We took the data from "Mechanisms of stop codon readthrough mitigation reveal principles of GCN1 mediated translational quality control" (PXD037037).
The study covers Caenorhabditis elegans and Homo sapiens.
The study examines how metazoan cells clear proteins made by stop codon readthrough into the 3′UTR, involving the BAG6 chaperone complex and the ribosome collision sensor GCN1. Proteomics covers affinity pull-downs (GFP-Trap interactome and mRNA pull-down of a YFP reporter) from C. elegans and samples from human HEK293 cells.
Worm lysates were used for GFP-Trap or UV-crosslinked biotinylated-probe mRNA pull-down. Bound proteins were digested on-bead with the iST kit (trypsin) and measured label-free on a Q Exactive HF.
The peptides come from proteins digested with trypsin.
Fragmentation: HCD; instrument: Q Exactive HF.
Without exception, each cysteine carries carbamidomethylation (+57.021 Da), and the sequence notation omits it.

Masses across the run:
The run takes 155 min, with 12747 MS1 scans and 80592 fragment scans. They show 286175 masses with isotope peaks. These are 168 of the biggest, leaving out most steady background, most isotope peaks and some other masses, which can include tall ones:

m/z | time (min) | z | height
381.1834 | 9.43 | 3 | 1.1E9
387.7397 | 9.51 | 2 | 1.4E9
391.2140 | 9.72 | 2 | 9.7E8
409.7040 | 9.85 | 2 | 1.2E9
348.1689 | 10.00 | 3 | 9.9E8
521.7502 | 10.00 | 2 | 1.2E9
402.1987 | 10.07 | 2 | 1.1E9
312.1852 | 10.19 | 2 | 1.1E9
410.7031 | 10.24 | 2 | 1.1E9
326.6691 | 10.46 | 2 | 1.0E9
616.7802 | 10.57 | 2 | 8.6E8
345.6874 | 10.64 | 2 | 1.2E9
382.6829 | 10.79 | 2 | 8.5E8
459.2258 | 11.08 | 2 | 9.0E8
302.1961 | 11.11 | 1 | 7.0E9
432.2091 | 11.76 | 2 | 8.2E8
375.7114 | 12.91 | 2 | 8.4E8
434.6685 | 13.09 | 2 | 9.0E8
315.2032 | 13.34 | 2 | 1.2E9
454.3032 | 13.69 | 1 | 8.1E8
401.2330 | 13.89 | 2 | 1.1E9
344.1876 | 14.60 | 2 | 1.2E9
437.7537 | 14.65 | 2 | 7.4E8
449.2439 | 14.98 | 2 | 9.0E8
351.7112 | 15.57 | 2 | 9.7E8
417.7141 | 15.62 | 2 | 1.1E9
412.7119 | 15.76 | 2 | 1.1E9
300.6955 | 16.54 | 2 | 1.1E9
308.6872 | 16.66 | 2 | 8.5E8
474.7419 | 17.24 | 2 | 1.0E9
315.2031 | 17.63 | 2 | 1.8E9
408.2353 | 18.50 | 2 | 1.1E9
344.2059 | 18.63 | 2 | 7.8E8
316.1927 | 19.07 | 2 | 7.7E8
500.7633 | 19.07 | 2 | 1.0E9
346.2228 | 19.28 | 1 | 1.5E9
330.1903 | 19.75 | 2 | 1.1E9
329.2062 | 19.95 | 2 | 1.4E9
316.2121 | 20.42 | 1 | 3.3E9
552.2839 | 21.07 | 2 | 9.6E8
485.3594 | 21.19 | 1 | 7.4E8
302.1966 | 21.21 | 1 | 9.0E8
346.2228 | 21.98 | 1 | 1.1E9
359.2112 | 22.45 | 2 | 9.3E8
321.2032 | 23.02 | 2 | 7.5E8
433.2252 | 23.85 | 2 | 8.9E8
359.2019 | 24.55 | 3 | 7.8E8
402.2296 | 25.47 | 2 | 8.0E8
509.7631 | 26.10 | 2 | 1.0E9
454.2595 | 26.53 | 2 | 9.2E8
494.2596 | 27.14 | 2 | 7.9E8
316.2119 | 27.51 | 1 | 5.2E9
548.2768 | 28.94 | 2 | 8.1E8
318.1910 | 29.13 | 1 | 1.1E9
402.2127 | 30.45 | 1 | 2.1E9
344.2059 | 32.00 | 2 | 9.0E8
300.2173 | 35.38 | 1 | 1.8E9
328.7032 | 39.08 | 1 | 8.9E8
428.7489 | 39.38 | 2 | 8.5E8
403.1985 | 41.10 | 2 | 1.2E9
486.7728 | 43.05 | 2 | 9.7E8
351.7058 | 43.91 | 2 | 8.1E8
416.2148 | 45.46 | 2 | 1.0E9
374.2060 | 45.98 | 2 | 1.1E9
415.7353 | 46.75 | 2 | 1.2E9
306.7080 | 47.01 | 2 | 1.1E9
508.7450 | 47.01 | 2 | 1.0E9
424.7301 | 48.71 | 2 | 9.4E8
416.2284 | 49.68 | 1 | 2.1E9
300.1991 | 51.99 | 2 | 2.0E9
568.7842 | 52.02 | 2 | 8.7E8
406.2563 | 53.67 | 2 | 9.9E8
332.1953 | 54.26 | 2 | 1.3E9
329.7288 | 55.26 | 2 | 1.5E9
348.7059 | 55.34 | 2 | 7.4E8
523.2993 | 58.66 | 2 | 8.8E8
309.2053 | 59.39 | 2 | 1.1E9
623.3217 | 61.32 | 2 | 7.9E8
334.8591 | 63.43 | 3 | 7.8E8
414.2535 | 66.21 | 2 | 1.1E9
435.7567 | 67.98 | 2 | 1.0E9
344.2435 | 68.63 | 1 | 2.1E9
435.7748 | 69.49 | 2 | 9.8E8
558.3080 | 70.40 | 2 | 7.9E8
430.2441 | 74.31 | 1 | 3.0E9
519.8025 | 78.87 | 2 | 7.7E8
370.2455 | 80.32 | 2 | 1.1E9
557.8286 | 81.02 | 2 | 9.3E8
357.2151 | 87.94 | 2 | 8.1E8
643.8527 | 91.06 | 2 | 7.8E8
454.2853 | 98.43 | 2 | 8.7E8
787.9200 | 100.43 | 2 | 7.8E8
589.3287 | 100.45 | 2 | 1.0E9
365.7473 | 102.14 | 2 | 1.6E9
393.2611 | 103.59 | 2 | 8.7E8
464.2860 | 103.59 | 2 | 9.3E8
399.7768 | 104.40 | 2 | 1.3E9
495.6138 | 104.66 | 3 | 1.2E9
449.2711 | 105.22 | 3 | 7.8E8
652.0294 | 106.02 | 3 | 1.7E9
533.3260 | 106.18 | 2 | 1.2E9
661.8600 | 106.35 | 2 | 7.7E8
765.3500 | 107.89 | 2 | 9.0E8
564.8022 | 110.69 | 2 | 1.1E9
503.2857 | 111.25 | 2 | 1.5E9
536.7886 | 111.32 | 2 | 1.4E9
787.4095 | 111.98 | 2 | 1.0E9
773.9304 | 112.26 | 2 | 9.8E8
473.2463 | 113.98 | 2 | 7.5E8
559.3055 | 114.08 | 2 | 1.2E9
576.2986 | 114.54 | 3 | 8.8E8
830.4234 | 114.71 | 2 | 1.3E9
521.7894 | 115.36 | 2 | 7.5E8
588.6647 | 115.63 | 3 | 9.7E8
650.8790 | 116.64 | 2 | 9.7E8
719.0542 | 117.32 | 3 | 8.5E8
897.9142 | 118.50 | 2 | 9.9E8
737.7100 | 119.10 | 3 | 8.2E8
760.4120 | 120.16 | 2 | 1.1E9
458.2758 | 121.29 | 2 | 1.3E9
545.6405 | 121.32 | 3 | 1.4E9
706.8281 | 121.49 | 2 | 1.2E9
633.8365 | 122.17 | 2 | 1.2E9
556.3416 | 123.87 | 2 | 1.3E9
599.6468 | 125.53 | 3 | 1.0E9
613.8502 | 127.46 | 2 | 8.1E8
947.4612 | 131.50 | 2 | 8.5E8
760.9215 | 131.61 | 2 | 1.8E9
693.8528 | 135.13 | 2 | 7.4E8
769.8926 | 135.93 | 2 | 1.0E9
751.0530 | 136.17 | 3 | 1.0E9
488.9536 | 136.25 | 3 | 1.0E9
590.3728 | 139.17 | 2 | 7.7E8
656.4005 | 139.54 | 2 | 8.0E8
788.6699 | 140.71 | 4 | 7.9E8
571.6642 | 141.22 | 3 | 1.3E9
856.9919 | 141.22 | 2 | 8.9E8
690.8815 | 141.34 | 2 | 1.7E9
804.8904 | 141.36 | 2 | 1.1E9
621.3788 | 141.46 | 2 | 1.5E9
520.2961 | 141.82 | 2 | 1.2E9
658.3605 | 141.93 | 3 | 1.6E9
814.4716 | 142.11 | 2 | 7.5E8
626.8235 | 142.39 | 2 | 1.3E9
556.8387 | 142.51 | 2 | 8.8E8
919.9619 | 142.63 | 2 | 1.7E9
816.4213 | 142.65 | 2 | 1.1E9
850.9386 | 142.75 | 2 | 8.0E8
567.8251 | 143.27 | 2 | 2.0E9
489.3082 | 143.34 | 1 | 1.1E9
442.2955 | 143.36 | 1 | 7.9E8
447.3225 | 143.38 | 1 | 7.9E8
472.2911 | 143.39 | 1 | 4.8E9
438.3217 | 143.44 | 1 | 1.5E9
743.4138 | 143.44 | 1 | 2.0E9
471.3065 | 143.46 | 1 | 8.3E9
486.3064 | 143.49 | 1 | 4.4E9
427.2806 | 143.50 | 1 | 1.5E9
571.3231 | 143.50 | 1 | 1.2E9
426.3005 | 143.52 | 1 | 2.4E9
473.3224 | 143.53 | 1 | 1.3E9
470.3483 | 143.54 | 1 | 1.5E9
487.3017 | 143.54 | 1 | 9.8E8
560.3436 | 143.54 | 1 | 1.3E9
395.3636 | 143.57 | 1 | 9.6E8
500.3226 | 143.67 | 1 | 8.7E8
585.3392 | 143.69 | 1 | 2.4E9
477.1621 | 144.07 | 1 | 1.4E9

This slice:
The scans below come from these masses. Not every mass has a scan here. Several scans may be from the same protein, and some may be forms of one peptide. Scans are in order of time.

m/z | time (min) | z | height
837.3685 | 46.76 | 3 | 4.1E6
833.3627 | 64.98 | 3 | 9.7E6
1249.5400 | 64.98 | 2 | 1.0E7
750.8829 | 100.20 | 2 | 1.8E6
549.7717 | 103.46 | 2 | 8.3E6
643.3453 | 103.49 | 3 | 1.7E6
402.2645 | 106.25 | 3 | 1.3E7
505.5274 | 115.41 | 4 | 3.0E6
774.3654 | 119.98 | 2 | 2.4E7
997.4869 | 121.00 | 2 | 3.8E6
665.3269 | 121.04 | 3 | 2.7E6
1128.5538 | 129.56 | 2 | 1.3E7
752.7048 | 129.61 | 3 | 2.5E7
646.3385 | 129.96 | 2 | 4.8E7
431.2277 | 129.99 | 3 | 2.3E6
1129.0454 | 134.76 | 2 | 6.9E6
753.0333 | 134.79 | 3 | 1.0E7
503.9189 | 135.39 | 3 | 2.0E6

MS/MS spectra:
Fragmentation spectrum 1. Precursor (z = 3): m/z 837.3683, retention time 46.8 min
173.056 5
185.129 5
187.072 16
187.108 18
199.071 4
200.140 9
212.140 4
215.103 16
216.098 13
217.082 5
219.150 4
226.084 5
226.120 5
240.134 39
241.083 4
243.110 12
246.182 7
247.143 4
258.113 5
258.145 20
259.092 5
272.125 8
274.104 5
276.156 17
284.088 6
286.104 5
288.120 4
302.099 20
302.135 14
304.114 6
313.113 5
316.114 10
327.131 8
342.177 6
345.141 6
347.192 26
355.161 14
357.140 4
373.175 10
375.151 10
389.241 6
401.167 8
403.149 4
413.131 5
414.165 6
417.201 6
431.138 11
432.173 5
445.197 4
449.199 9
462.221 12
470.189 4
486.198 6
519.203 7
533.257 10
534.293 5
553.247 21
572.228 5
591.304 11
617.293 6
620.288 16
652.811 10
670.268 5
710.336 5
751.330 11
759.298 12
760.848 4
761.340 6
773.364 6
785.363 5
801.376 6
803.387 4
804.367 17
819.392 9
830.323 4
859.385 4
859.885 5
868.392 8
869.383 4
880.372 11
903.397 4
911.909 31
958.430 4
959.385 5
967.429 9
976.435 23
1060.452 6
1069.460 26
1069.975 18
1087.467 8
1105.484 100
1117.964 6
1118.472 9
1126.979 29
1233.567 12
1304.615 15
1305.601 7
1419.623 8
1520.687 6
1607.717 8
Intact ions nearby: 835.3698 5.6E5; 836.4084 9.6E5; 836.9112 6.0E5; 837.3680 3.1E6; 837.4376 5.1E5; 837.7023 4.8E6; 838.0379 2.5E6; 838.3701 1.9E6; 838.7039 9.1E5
Hits:
  ASVDGEESQSTDAKPQEMSADAEK (99%)
Assigned peaks:
- 173.06: internal DG
- 187.07: internal GE
- 187.11: internal SV
- 199.07: internal ES-H2O
- 200.14: internal AK
- 215.10: internal VD
- 216.10: internal SQ
- 217.08: internal ES
- 226.12: internal PQ
- 240.13: b3-H2O+
- 241.08: internal EE-H2O
- 258.15: b3+
- 259.09: internal EE
- 272.13: internal VDG
- 274.10: internal SAD
- 276.16: y2+
- 284.09: internal DGE-H2O
- 286.10: internal STD-H2O
- 288.12: internal TDA
- 302.10: internal DGE
- 302.14: y6-NH3++
- 304.11: internal STD
- 316.11: internal GEE
- 327.13: internal ESQ-H2O
- 345.14: internal ESQ
- 347.19: y3+
- 355.16: b4-H2O+
- 373.18: b4+
- 375.15: internal STDA
- 401.17: internal VDGE
- 431.14: internal DGEE
- 432.17: y8-NH3++
- 445.20: y4-NH3+
- 462.22: y4+
- 486.20: internal PQEM
- 533.26: y5+
- 553.25: y10++
- 617.29: y11++
- 620.29: y6+
- 652.81: y12++
- 670.27: b7-H2O+
- 751.33: y7+
- 760.85: y14++
- 804.37: y15++
- 859.39: y16-H2O++
- 859.89: y16-NH3++
- 868.39: y16++
- 880.37: y8+
- 903.40: y17-NH3++
- 911.91: y17++
- 967.43: y18-H2O++
- 976.44: y18++
- 1060.45: y20-H2O++
- 1069.46: y20++
- 1087.47: y10-H2O+
- 1105.48: y10+
- 1117.96: b22++
- 1118.47: y21-NH3++
- 1126.98: y21++
- 1233.57: y11+
- 1304.62: y12+
- 1520.69: y14+
- 1607.72: y15+

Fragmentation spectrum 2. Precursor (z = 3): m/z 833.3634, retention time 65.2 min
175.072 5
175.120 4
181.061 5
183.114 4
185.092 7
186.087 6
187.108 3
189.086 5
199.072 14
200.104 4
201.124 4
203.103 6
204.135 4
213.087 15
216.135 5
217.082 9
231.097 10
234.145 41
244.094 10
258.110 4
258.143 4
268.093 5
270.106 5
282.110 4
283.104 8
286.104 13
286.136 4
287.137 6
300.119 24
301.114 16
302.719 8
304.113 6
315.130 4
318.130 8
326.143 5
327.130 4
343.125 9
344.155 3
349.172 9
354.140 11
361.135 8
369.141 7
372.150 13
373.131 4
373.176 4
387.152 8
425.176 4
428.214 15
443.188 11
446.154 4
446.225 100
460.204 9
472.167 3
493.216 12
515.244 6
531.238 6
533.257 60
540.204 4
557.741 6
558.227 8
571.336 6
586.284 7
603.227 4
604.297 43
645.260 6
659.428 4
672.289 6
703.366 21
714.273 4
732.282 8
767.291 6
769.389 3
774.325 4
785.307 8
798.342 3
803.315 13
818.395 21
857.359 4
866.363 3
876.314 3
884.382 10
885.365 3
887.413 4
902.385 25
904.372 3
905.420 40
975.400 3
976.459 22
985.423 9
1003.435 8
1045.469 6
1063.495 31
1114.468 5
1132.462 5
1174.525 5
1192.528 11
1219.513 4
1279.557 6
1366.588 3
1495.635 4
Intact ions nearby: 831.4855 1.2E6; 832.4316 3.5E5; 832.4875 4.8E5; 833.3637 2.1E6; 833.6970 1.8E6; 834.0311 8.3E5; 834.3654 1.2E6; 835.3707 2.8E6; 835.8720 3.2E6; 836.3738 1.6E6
Hits:
  GAGDAADSSAVTESSESASDVASPDSK (99%)
Assigned peaks:
- 175.07: internal SS
- 183.11: internal VT-H2O
- 185.09: internal SP
- 186.09: b3+
- 189.09: internal ES-CO
- 199.07: internal ES-H2O
- 201.12: internal VT
- 203.10: internal TE-CO
- 213.09: internal PD
- 216.14: y2-H2O+
- 217.08: internal ES
- 231.10: internal TE
- 234.15: y2+
- 244.09: internal AGD
- 258.11: internal DAA
- 258.14: internal SAV
- 282.11: internal SPD-H2O
- 283.10: b4-H2O+
- 286.10: internal ESS-H2O
- 300.12: internal SPD
- 301.11: b4+
- 304.11: internal ESS
- 315.13: internal AGDA
- 318.13: internal TES
- 344.16: a5+
- 349.17: y3+
- 354.14: b5-H2O+
- 361.14: internal ADSS
- 372.15: b5+
- 387.15: internal SPDS
- 425.18: b6-H2O+
- 428.21: y4-H2O+
- 443.19: b6+
- 446.23: y4+
- 515.24: y5-H2O+
- 533.26: y5+
- 540.20: b7-H2O+
- 586.28: y6-H2O+
- 604.30: y6+
- 645.26: b8+
- 703.37: y7+
- 714.27: b9-H2O+
- 732.28: b9+
- 785.31: b10-H2O+
- 803.32: b10+
- 818.40: y8+
- 884.38: b11-H2O+
- 887.41: y9-H2O+
- 902.39: b11+
- 905.42: y9+
- 976.46: y10+
- 985.42: b12-H2O+
- 1003.44: b12+
- 1045.47: y11-H2O+
- 1063.50: y11+
- 1114.47: b13-H2O+
- 1132.46: b13+
- 1174.53: y12-H2O+
- 1192.53: y12+
- 1219.51: b14+
- 1279.56: y13+
- 1366.59: y14+
- 1495.64: y15+

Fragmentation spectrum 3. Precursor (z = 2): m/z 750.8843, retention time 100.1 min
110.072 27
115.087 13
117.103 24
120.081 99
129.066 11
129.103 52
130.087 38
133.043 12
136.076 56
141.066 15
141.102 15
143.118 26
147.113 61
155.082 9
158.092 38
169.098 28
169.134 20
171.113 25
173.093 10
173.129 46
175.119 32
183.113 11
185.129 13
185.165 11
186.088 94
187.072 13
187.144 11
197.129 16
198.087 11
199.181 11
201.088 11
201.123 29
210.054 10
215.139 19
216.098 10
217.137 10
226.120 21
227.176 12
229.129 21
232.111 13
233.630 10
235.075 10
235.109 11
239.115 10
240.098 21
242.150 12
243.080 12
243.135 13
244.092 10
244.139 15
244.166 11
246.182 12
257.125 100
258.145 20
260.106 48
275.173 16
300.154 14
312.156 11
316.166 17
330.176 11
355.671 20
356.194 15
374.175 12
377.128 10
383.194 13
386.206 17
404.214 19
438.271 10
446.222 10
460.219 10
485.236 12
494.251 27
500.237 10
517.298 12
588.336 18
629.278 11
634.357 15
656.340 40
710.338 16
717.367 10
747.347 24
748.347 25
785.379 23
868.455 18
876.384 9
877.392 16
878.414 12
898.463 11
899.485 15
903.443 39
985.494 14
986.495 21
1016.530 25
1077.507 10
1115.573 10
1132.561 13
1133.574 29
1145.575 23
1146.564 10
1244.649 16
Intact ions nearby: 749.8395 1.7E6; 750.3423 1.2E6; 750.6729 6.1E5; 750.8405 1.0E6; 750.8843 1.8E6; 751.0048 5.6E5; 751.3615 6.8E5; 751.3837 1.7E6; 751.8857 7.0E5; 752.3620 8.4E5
Hits:
  NAAVEIGEEALEQK (99%)
Assigned peaks:
- 129.10: y1-H2O+
- 130.09: y1-NH3+
- 147.11: y1+
- 158.09: a2+
- 186.09: b2+
- 229.13: a3+
- 239.12: b3-H2O+
- 240.10: b3-NH3+
- 242.15: internal AAV
- 257.13: b3+
- 258.15: y2-NH3+
- 275.17: y2+
- 300.15: internal AVE
- 356.19: b4+
- 386.21: y3-H2O+
- 404.21: y3+
- 485.24: b5+
- 517.30: y4+
- 588.34: y5+
- 903.44: y8+
- 1016.53: y9+
- 1145.58: y10+
- 1244.65: y11+

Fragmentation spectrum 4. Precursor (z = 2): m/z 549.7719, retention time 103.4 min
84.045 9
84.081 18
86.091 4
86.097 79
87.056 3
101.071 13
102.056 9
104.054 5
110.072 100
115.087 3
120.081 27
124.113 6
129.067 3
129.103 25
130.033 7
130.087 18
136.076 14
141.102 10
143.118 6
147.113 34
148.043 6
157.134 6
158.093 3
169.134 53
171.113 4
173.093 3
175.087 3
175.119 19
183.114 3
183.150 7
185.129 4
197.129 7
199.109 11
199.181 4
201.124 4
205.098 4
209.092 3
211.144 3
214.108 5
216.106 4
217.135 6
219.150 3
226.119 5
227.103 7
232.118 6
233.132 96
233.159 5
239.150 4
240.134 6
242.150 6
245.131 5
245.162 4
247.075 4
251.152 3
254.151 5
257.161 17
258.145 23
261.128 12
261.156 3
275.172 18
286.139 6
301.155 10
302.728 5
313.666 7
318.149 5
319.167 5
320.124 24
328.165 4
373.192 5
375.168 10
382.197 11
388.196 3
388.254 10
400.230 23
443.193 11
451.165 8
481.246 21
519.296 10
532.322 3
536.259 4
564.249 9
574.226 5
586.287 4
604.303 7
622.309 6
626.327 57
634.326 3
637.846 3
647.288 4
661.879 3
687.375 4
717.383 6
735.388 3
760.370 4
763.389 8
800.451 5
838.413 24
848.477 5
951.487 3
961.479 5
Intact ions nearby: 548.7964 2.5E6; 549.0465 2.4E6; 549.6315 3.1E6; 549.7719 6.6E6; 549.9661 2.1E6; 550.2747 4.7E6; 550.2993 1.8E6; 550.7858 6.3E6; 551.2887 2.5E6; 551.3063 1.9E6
Hits:
  M[Oxidation]IGFDMIQK (99%)
Assigned peaks:
- 84.05: immonium Q-NH3
- 84.08: immonium K-NH3
- 86.10: immonium L/I
- 101.07: immonium Q
- 104.05: immonium M
- 120.08: immonium F
- 129.10: y1-H2O+
- 130.09: y1-NH3+
- 147.11: y1+
- 197.13: b2-CH4SO+
- 233.13: a2+
- 254.15: b3-CH4SO+
- 257.16: y2-H2O+
- 258.15: y2-NH3+
- 261.13: b2+
- 275.17: y2+
- 318.15: b3+
- 320.12: internal GFD
- 373.19: internal MIQ
- 382.20: y6-H2O++
- 388.25: y3+
- 451.17: internal GFDM
- 519.30: y4+
- 634.33: y5+
- 647.29: b6-CH4SO+
- 760.37: b7-CH4SO+
- 763.39: y6-H2O+
- 838.41: y7+
- 951.49: y8+

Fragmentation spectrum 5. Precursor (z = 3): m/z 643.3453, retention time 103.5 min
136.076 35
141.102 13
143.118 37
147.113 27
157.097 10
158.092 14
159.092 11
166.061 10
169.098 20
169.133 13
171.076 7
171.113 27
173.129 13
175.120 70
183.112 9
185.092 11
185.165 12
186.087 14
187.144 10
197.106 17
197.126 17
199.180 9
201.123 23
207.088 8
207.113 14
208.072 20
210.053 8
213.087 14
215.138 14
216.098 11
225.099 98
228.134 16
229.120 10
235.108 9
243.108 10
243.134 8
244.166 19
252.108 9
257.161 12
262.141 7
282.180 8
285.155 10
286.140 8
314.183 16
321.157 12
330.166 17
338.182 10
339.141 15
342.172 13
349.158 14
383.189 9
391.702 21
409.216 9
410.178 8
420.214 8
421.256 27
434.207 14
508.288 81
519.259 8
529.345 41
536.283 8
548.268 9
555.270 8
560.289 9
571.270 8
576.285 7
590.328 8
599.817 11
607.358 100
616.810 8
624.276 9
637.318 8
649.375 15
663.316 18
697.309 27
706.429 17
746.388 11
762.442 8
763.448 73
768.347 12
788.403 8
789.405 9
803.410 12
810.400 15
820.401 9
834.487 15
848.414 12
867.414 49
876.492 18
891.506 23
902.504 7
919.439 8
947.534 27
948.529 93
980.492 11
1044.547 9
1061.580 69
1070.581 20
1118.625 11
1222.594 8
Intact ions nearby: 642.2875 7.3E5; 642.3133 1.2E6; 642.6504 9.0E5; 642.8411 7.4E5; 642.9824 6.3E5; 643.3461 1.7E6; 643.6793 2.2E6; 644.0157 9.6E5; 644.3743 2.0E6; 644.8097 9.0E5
Hits:
  VAM[Oxidation]QHNIGIGGAGVVGLYR (99%)
Assigned peaks:
- 136.08: immonium Y
- 143.12: a2+
- 157.10: internal GV
- 158.09: y1-NH3+
- 171.11: b2+
- 175.12: y1+
- 186.09: internal GGA
- 228.13: internal NI
- 243.11: internal GGAG
- 252.11: internal HN
- 285.16: internal NIG
- 321.16: y2-NH3+
- 338.18: y2+
- 349.16: b6++
- 434.21: b8++
- 508.29: y4+
- 519.26: b10++
- 590.33: y5-NH3+
- 607.36: y5+
- 697.31: b6+
- 706.43: y6+
- 763.45: y7+
- 810.40: b7+
- 834.49: y8+
- 867.41: b8+
- 891.51: y9+
- 948.53: y10+
- 980.49: b9+
- 1118.63: y12+
- 1222.59: b13+

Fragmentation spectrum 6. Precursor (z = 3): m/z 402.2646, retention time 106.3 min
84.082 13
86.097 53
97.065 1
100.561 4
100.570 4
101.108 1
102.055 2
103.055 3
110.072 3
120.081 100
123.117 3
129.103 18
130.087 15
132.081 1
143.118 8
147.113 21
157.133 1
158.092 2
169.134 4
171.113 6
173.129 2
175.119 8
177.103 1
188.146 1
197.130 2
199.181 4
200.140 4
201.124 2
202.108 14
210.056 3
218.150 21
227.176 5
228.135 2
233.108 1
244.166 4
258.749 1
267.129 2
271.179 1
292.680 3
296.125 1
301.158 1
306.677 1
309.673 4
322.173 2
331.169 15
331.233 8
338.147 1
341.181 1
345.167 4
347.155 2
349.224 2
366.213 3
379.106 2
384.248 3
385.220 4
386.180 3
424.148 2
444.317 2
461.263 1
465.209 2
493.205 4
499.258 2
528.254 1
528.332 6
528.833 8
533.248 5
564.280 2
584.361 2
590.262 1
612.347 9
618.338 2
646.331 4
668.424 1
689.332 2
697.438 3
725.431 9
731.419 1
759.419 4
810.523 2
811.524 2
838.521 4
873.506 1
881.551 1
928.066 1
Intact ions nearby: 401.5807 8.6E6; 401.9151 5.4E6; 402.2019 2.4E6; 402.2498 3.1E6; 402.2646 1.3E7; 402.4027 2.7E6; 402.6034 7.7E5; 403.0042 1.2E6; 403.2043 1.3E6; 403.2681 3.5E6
Hits: not identified
Some peaks fit a peptide that may have been co-isolated: FGGRDILILAK [z=3] - y1+ 147.11, y2+ 218.15, y3+ 331.23, y4+ 444.32, b5+ 533.25, b6+ 646.33, b7+ 759.42

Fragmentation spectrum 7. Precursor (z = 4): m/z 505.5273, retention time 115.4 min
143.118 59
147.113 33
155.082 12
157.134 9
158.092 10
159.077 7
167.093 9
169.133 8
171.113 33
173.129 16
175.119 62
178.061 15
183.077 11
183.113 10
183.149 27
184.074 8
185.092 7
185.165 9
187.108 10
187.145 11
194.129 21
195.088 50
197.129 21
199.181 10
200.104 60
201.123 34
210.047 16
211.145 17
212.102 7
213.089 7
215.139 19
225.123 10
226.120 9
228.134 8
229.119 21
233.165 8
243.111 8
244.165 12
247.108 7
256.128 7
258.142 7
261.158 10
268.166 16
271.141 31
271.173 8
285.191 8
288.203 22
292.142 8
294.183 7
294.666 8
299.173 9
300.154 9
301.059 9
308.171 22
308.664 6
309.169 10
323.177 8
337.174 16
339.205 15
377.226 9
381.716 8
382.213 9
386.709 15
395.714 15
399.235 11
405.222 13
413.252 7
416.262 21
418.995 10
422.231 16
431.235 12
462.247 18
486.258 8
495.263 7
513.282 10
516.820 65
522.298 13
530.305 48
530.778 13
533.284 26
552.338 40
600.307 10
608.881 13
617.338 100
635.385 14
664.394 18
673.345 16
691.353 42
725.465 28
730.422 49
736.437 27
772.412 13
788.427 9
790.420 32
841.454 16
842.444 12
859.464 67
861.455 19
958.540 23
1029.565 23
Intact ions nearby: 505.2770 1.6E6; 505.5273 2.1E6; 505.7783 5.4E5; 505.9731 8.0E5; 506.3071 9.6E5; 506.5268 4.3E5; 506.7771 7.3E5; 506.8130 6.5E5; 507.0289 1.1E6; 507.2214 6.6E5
Hits:
  GHPIGATGVAQAVELSNQLR selected as M+1 (99%)
Assigned peaks:
- 143.12: internal IG-CO
- 158.09: y1-NH3+
- 159.08: internal TG
- 167.09: a2+
- 171.11: internal IG
- 173.13: internal LS-CO
- 175.12: y1+
- 183.11: internal LS-H2O
- 183.15: internal PI-CO
- 195.09: b2+
- 200.10: internal AQ
- 201.12: internal LS
- 211.15: internal PI
- 228.13: internal GVA
- 229.12: internal VE
- 243.11: internal NQ
- 258.14: b6-H2O++
- 268.17: internal PIG
- 271.14: internal AQA
- 271.17: y2-NH3+
- 288.20: y2+
- 292.14: b3+
- 299.17: internal VAQ
- 300.15: internal AVE
- 308.66: b7-H2O++
- 309.17: y5++
- 337.17: b8-H2O++
- 339.21: internal PIGA
- 386.71: b9-H2O++
- 395.71: b9++
- 399.24: y3-NH3+
- 405.22: b4+
- 416.26: y3+
- 422.23: b10-H2O++
- 431.24: b10++
- 462.25: b5+
- 486.26: b11-H2O++
- 495.26: b11++
- 513.28: y4-NH3+
- 530.31: y4+
- 530.78: b12++
- 533.28: b6+
- 600.31: y5-NH3+
- 617.34: y5+
- 673.35: b8-H2O+
- 691.35: b8+
- 730.42: y6+
- 772.41: b9-H2O+
- 790.42: b9+
- 841.45: y7-H2O+
- 842.44: y7-NH3+
- 859.46: y7+
- 861.46: b10+
- 958.54: y8+
- 1029.57: y9+

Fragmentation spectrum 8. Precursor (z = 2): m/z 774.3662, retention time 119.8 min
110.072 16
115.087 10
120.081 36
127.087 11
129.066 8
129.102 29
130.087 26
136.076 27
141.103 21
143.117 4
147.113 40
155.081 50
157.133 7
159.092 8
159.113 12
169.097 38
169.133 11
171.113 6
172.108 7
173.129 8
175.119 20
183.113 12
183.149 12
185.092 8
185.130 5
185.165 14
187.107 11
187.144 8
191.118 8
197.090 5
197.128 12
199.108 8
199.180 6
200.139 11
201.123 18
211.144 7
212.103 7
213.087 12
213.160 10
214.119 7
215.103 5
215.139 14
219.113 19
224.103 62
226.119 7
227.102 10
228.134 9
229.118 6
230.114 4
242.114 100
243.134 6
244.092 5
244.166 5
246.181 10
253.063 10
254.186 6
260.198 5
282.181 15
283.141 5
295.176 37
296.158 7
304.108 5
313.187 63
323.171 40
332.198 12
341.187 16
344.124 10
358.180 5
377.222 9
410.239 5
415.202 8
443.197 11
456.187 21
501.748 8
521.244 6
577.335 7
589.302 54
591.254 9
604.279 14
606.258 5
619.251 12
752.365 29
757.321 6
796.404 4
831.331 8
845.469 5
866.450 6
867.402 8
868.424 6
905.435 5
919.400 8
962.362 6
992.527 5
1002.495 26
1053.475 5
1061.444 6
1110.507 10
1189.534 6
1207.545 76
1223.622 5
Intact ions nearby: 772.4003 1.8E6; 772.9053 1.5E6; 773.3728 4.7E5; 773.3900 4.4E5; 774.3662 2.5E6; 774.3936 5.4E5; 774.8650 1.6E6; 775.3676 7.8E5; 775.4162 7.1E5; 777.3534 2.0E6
Hits:
  PGSVPGWDYPDMVK (99%)
Assigned peaks:
- 127.09: a2+
- 129.10: y1-H2O+
- 130.09: y1-NH3+
- 136.08: immonium Y
- 147.11: y1+
- 155.08: b2+
- 159.09: immonium W
- 159.11: internal SV-CO
- 169.10: internal SV-H2O
- 169.13: internal VP-CO
- 185.09: internal PD-CO
- 187.11: internal SV
- 197.13: internal VP
- 213.09: internal PD
- 214.12: a3+
- 224.10: b3-H2O+
- 242.11: b3+
- 246.18: y2+
- 313.19: a4+
- 323.17: b4-H2O+
- 341.19: b4+
- 377.22: y3+
- 443.20: internal PDMV
- 456.19: internal PGWD
- 589.30: y5+
- 604.28: y10++
- 619.25: internal PGWDY
- 752.37: y6+
- 1053.48: y8+
- 1189.53: y10-H2O+
- 1207.55: y10+

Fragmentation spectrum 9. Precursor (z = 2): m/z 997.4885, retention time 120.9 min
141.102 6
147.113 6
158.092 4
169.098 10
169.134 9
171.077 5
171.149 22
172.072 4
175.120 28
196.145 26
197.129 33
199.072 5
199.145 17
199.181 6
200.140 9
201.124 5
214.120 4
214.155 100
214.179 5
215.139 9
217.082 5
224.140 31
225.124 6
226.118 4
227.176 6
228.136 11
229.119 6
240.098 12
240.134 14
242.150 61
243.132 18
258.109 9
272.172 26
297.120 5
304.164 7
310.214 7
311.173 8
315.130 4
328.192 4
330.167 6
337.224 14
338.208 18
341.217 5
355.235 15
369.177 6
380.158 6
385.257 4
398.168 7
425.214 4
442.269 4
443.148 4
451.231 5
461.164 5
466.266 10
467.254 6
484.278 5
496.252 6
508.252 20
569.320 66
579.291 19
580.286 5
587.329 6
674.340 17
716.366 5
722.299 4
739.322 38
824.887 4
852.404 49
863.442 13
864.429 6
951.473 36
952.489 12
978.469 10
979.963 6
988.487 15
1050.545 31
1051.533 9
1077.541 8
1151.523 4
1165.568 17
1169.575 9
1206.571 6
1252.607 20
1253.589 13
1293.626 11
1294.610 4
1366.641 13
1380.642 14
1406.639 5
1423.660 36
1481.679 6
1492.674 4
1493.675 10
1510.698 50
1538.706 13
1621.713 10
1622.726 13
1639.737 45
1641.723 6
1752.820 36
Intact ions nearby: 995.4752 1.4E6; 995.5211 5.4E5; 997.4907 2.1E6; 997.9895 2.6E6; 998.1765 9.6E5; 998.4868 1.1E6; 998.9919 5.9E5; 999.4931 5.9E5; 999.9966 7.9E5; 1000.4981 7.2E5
Hits:
  QIIESGNSDVVLCAGFER (99%)
Assigned peaks:
- 158.09: y1-NH3+
- 171.15: internal VV-CO
- 172.07: internal GN
- 175.12: y1+
- 199.07: internal ES-H2O
- 199.15: internal VV
- 199.18: internal II-CO
- 214.16: a2+
- 215.14: internal IE-CO
- 217.08: internal ES
- 224.14: b2-H2O+
- 225.12: b2-NH3+
- 227.18: internal II
- 242.15: b2+
- 243.13: internal IE
- 304.16: y2+
- 330.17: internal IES
- 337.22: b3-H2O+
- 338.21: b3-NH3+
- 355.24: b3+
- 451.23: y3+
- 466.27: b4-H2O+
- 467.25: b4-NH3+
- 484.28: b4+
- 508.25: y4+
- 579.29: y5+
- 722.30: y6-NH3+
- 739.32: y6+
- 852.40: y7+
- 951.47: y8+
- 988.49: precursor-H2O++
- 1050.55: y9+
- 1165.57: y10+
- 1252.61: y11+
- 1366.64: y12+
- 1406.64: y13-NH3+
- 1423.66: y13+
- 1492.67: y14-H2O+
- 1493.68: y14-NH3+
- 1510.70: y14+
- 1621.71: y15-H2O+
- 1622.73: y15-NH3+
- 1639.74: y15+
- 1752.82: y16+

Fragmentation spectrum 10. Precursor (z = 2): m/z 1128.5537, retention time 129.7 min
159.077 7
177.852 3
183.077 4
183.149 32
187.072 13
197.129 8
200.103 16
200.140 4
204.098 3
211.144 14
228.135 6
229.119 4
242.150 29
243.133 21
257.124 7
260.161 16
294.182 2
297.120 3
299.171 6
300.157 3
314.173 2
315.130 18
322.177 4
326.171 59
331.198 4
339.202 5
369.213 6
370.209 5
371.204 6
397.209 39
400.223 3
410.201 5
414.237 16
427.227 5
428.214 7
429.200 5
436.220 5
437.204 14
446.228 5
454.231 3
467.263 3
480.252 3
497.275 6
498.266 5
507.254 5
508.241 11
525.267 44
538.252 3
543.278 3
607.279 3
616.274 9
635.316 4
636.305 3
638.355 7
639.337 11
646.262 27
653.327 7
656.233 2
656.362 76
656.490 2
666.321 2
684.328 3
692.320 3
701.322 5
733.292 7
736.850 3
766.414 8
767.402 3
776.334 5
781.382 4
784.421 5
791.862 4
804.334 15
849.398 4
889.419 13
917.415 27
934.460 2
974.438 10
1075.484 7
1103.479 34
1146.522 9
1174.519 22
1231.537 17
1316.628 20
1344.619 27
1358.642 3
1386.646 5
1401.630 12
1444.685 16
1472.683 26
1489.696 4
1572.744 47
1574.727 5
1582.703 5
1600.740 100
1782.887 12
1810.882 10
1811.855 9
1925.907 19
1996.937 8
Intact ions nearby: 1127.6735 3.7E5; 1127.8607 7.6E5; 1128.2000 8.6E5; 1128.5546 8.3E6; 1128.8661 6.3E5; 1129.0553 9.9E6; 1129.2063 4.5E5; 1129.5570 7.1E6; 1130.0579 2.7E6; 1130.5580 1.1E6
Hits:
  VDRCDSALGEAGLGAQPIDAQI (99%)
Assigned peaks:
- 159.08: internal SA
- 183.15: internal PI-CO
- 187.07: internal GE
- 200.10: internal AQ
- 211.14: internal PI
- 228.14: internal GLG
- 229.12: internal ID
- 242.15: y2-H2O+
- 243.13: y2-NH3+
- 257.12: internal GAQ
- 260.16: y2+
- 299.17: internal AGLG
- 300.16: internal LGE
- 314.17: y3-NH3+
- 315.13: internal DAQ
- 326.17: internal PID
- 331.20: y3+
- 339.20: internal QPI
- 370.21: internal LGAQ
- 371.20: b3+
- 397.21: internal PIDA
- 428.21: y4-H2O+
- 429.20: y4-NH3+
- 446.23: y4+
- 454.23: internal QPID
- 525.27: internal PIDAQ
- 616.27: b12++
- 638.36: y6-H2O+
- 639.34: y6-NH3+
- 646.26: b5+
- 656.36: y6+
- 692.32: b14-H2O++
- 701.32: b14++
- 733.29: b6+
- 736.85: b15++
- 766.41: y7-H2O+
- 767.40: y7-NH3+
- 776.33: a7+
- 784.42: y7+
- 791.86: b16-H2O++
- 804.33: b7+
- 849.40: b17++
- 889.42: a8+
- 917.42: b8+
- 974.44: b9+
- 1075.48: a10+
- 1103.48: b10+
- 1146.52: a11+
- 1174.52: b11+
- 1231.54: b12+
- 1316.63: a13+
- 1344.62: b13+
- 1401.63: b14+
- 1444.69: a15+
- 1472.68: b15+
- 1572.74: a16+
- 1600.74: b16+
- 1782.89: a18+
- 1810.88: b18+
- 1925.91: b19+
- 1996.94: b20+

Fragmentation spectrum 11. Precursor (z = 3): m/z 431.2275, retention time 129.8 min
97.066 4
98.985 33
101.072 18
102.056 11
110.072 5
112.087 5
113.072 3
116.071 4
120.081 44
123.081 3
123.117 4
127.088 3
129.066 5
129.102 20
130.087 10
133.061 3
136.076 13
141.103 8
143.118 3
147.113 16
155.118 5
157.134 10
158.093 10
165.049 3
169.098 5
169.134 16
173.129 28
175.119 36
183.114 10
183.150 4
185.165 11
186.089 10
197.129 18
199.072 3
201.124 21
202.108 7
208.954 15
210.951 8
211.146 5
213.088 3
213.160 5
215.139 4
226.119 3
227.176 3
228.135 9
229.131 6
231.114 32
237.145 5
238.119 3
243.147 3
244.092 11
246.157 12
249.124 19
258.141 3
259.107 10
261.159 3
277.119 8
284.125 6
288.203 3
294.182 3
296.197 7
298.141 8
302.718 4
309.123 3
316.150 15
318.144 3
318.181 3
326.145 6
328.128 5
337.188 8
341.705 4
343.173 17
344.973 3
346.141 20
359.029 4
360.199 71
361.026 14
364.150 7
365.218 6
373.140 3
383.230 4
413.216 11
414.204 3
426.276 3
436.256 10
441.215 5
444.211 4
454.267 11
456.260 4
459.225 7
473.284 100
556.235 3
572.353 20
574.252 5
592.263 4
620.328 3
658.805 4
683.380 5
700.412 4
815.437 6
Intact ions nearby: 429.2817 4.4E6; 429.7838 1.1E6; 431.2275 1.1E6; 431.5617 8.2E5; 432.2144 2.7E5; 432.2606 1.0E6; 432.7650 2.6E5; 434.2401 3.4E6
Hits:
  EFSLDQVINAR (99%)
Assigned peaks:
- 101.07: immonium Q
- 102.06: a1+
- 112.09: immonium R-NH3
- 120.08: immonium F
- 158.09: y1-NH3+
- 173.13: internal SL-CO
- 175.12: y1+
- 183.11: internal SL-H2O
- 185.17: internal VI-CO
- 186.09: internal NA
- 201.12: internal SL
- 213.16: internal VI
- 228.14: internal QV
- 229.13: y2-NH3+
- 237.15: y4++
- 244.09: internal DQ
- 246.16: y2+
- 249.12: a2+
- 259.11: b2-H2O+
- 277.12: b2+
- 298.14: internal SLD-H2O
- 316.15: internal SLD
- 343.17: y3-NH3+
- 346.14: b3-H2O+
- 360.20: y3+
- 364.15: b3+
- 444.21: internal SLDQ
- 456.26: y4-NH3+
- 459.23: b4-H2O+
- 473.28: y4+
- 572.35: y5+
- 574.25: b5-H2O+
- 592.26: b5+
- 683.38: y6-NH3+
- 700.41: y6+
- 815.44: y7+

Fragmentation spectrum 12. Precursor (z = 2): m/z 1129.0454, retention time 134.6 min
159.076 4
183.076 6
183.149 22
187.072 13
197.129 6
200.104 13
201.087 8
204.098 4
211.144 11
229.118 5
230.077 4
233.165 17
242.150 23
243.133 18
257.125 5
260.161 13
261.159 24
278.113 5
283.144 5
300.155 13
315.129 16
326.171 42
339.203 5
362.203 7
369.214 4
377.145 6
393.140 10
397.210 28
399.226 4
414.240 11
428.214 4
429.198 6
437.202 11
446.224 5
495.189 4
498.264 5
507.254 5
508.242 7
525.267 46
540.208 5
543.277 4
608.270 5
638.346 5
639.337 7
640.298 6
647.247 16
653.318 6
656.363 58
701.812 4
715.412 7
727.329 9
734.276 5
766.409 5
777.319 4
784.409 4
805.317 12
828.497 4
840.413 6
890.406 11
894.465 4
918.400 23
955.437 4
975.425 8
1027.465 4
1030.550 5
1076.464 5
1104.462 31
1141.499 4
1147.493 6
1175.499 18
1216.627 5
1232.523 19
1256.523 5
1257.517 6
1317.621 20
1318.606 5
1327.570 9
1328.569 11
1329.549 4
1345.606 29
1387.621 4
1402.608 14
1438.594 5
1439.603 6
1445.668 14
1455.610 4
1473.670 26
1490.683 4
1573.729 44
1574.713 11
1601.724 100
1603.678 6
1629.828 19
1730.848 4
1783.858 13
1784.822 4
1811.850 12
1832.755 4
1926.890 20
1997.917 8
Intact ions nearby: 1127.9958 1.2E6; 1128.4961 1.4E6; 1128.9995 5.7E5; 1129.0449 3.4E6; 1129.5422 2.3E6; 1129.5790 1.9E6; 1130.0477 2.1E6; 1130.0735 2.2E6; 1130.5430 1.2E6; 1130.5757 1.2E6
Hits: unassigned

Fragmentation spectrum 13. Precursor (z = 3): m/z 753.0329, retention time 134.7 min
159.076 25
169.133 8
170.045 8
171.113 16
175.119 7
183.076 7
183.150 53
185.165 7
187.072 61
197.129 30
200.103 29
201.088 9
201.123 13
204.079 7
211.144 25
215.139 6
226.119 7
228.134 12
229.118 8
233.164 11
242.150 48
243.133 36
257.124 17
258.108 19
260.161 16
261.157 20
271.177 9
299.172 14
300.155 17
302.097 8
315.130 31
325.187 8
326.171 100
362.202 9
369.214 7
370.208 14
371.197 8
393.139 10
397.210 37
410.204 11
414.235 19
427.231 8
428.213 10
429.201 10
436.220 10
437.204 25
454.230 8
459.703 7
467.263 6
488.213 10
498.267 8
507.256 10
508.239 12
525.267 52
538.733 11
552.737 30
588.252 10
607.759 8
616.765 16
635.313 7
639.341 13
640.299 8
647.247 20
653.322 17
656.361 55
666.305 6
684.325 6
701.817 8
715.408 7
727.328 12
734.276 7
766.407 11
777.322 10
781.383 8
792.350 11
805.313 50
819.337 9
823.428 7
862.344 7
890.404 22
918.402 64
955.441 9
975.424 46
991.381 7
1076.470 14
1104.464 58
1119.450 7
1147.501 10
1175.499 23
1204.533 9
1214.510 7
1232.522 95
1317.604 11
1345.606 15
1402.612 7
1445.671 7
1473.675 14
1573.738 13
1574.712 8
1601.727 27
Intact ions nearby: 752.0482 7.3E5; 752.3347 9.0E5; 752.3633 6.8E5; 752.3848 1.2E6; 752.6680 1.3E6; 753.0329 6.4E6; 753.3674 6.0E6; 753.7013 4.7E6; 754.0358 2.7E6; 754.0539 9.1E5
Hits: unknown

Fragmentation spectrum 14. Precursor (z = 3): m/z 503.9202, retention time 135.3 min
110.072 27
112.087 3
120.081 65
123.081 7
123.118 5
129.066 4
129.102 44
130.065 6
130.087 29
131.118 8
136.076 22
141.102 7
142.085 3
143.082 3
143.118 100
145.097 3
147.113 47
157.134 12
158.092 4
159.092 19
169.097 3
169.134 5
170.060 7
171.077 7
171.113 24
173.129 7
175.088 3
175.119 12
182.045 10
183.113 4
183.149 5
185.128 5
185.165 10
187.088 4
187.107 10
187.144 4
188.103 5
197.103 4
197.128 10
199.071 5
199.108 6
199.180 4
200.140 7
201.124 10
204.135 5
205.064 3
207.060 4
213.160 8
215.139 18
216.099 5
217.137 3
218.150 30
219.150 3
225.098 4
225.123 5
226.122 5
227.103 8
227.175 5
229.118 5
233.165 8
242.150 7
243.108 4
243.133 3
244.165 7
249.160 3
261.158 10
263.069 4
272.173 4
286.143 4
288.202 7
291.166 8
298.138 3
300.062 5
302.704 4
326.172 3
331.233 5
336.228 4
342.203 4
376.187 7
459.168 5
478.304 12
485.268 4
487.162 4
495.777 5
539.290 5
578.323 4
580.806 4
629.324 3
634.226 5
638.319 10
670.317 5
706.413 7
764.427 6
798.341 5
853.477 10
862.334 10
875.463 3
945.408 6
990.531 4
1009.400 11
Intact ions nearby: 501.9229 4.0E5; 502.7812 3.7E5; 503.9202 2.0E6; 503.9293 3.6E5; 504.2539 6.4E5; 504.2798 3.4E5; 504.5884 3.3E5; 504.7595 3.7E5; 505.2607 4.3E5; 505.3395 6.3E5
Hits:
  AVDM[Oxidation]SHFLDFLAK (99%)
Assigned peaks:
- 110.07: immonium H
- 120.08: immonium F
- 129.10: y1-H2O+
- 130.09: y1-NH3+
- 143.12: a2+
- 147.11: y1+
- 157.13: internal LA-CO
- 171.11: b2+
- 185.13: internal LA
- 197.10: internal SH-CO
- 200.14: y2-H2O+
- 201.12: y2-NH3+
- 218.15: y2+
- 225.10: internal SH
- 229.12: internal LD
- 233.17: internal FL-CO
- 261.16: internal FL
- 263.07: internal DM[Oxidation]
- 286.14: b3+
- 331.23: y3+
- 376.19: internal FLD
- 478.30: y4+
- 487.16: internal DM[Oxidation]SH
- 495.78: y8++
- 539.29: y9++
- 638.32: y11-CH4SO++
- 670.32: y11++
- 706.41: y6+
- 853.48: y7+
- 990.53: y8+

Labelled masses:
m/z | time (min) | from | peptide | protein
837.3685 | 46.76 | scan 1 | ASVDGEESQSTDAKPQEMSADAEK | cey-2
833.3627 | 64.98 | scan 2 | GAGDAADSSAVTESSESASDVASPDSK | cey-2
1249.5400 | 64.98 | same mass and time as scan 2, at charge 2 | GAGDAADSSAVTESSESASDVASPDSK | cey-2
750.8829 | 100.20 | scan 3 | NAAVEIGEEALEQK | cey-2
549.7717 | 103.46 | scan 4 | M[Oxidation]IGFDMIQK | daf-22
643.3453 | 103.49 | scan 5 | VAM[Oxidation]QHNIGIGGAGVVGLYR | daf-22
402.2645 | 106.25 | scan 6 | unknown | -
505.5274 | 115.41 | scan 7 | GHPIGATGVAQAVELSNQLR selected as M+1 | daf-22
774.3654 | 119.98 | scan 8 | PGSVPGWDYPDMVK | daf-22
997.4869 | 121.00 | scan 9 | QIIESGNSDVVLCAGFER | daf-22
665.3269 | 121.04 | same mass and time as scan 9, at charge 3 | QIIESGNSDVVLCAGFER | daf-22
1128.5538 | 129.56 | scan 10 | VDRCDSALGEAGLGAQPIDAQI | cey-2
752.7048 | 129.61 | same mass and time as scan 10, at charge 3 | VDRCDSALGEAGLGAQPIDAQI | cey-2
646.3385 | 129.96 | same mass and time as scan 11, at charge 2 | EFSLDQVINAR | daf-22
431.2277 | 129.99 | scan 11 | EFSLDQVINAR | daf-22
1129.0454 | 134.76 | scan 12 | unknown | -
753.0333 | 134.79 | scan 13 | unknown | -
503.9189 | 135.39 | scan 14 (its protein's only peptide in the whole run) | AVDM[Oxidation]SHFLDFLAK | SPK domain-containing protein (Q9TYP8) (rests on one peptide)

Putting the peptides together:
- Scans 1, 2, 3 and 10: 4 peptides of CSD domain-containing protein (cey-2, P91306). These scans cover residues 6-19, 162-185, 205-231 and 246-267 of its 267 residues.
- Scans 4, 5, 7, 8, 9 and 11: 6 peptides of Non-specific lipid-transfer protein-like 2 (daf-22, G5EDP2). These scans cover residues 21-34, 99-116, 199-209, 272-280, 351-370 and 383-401 of its 412 residues.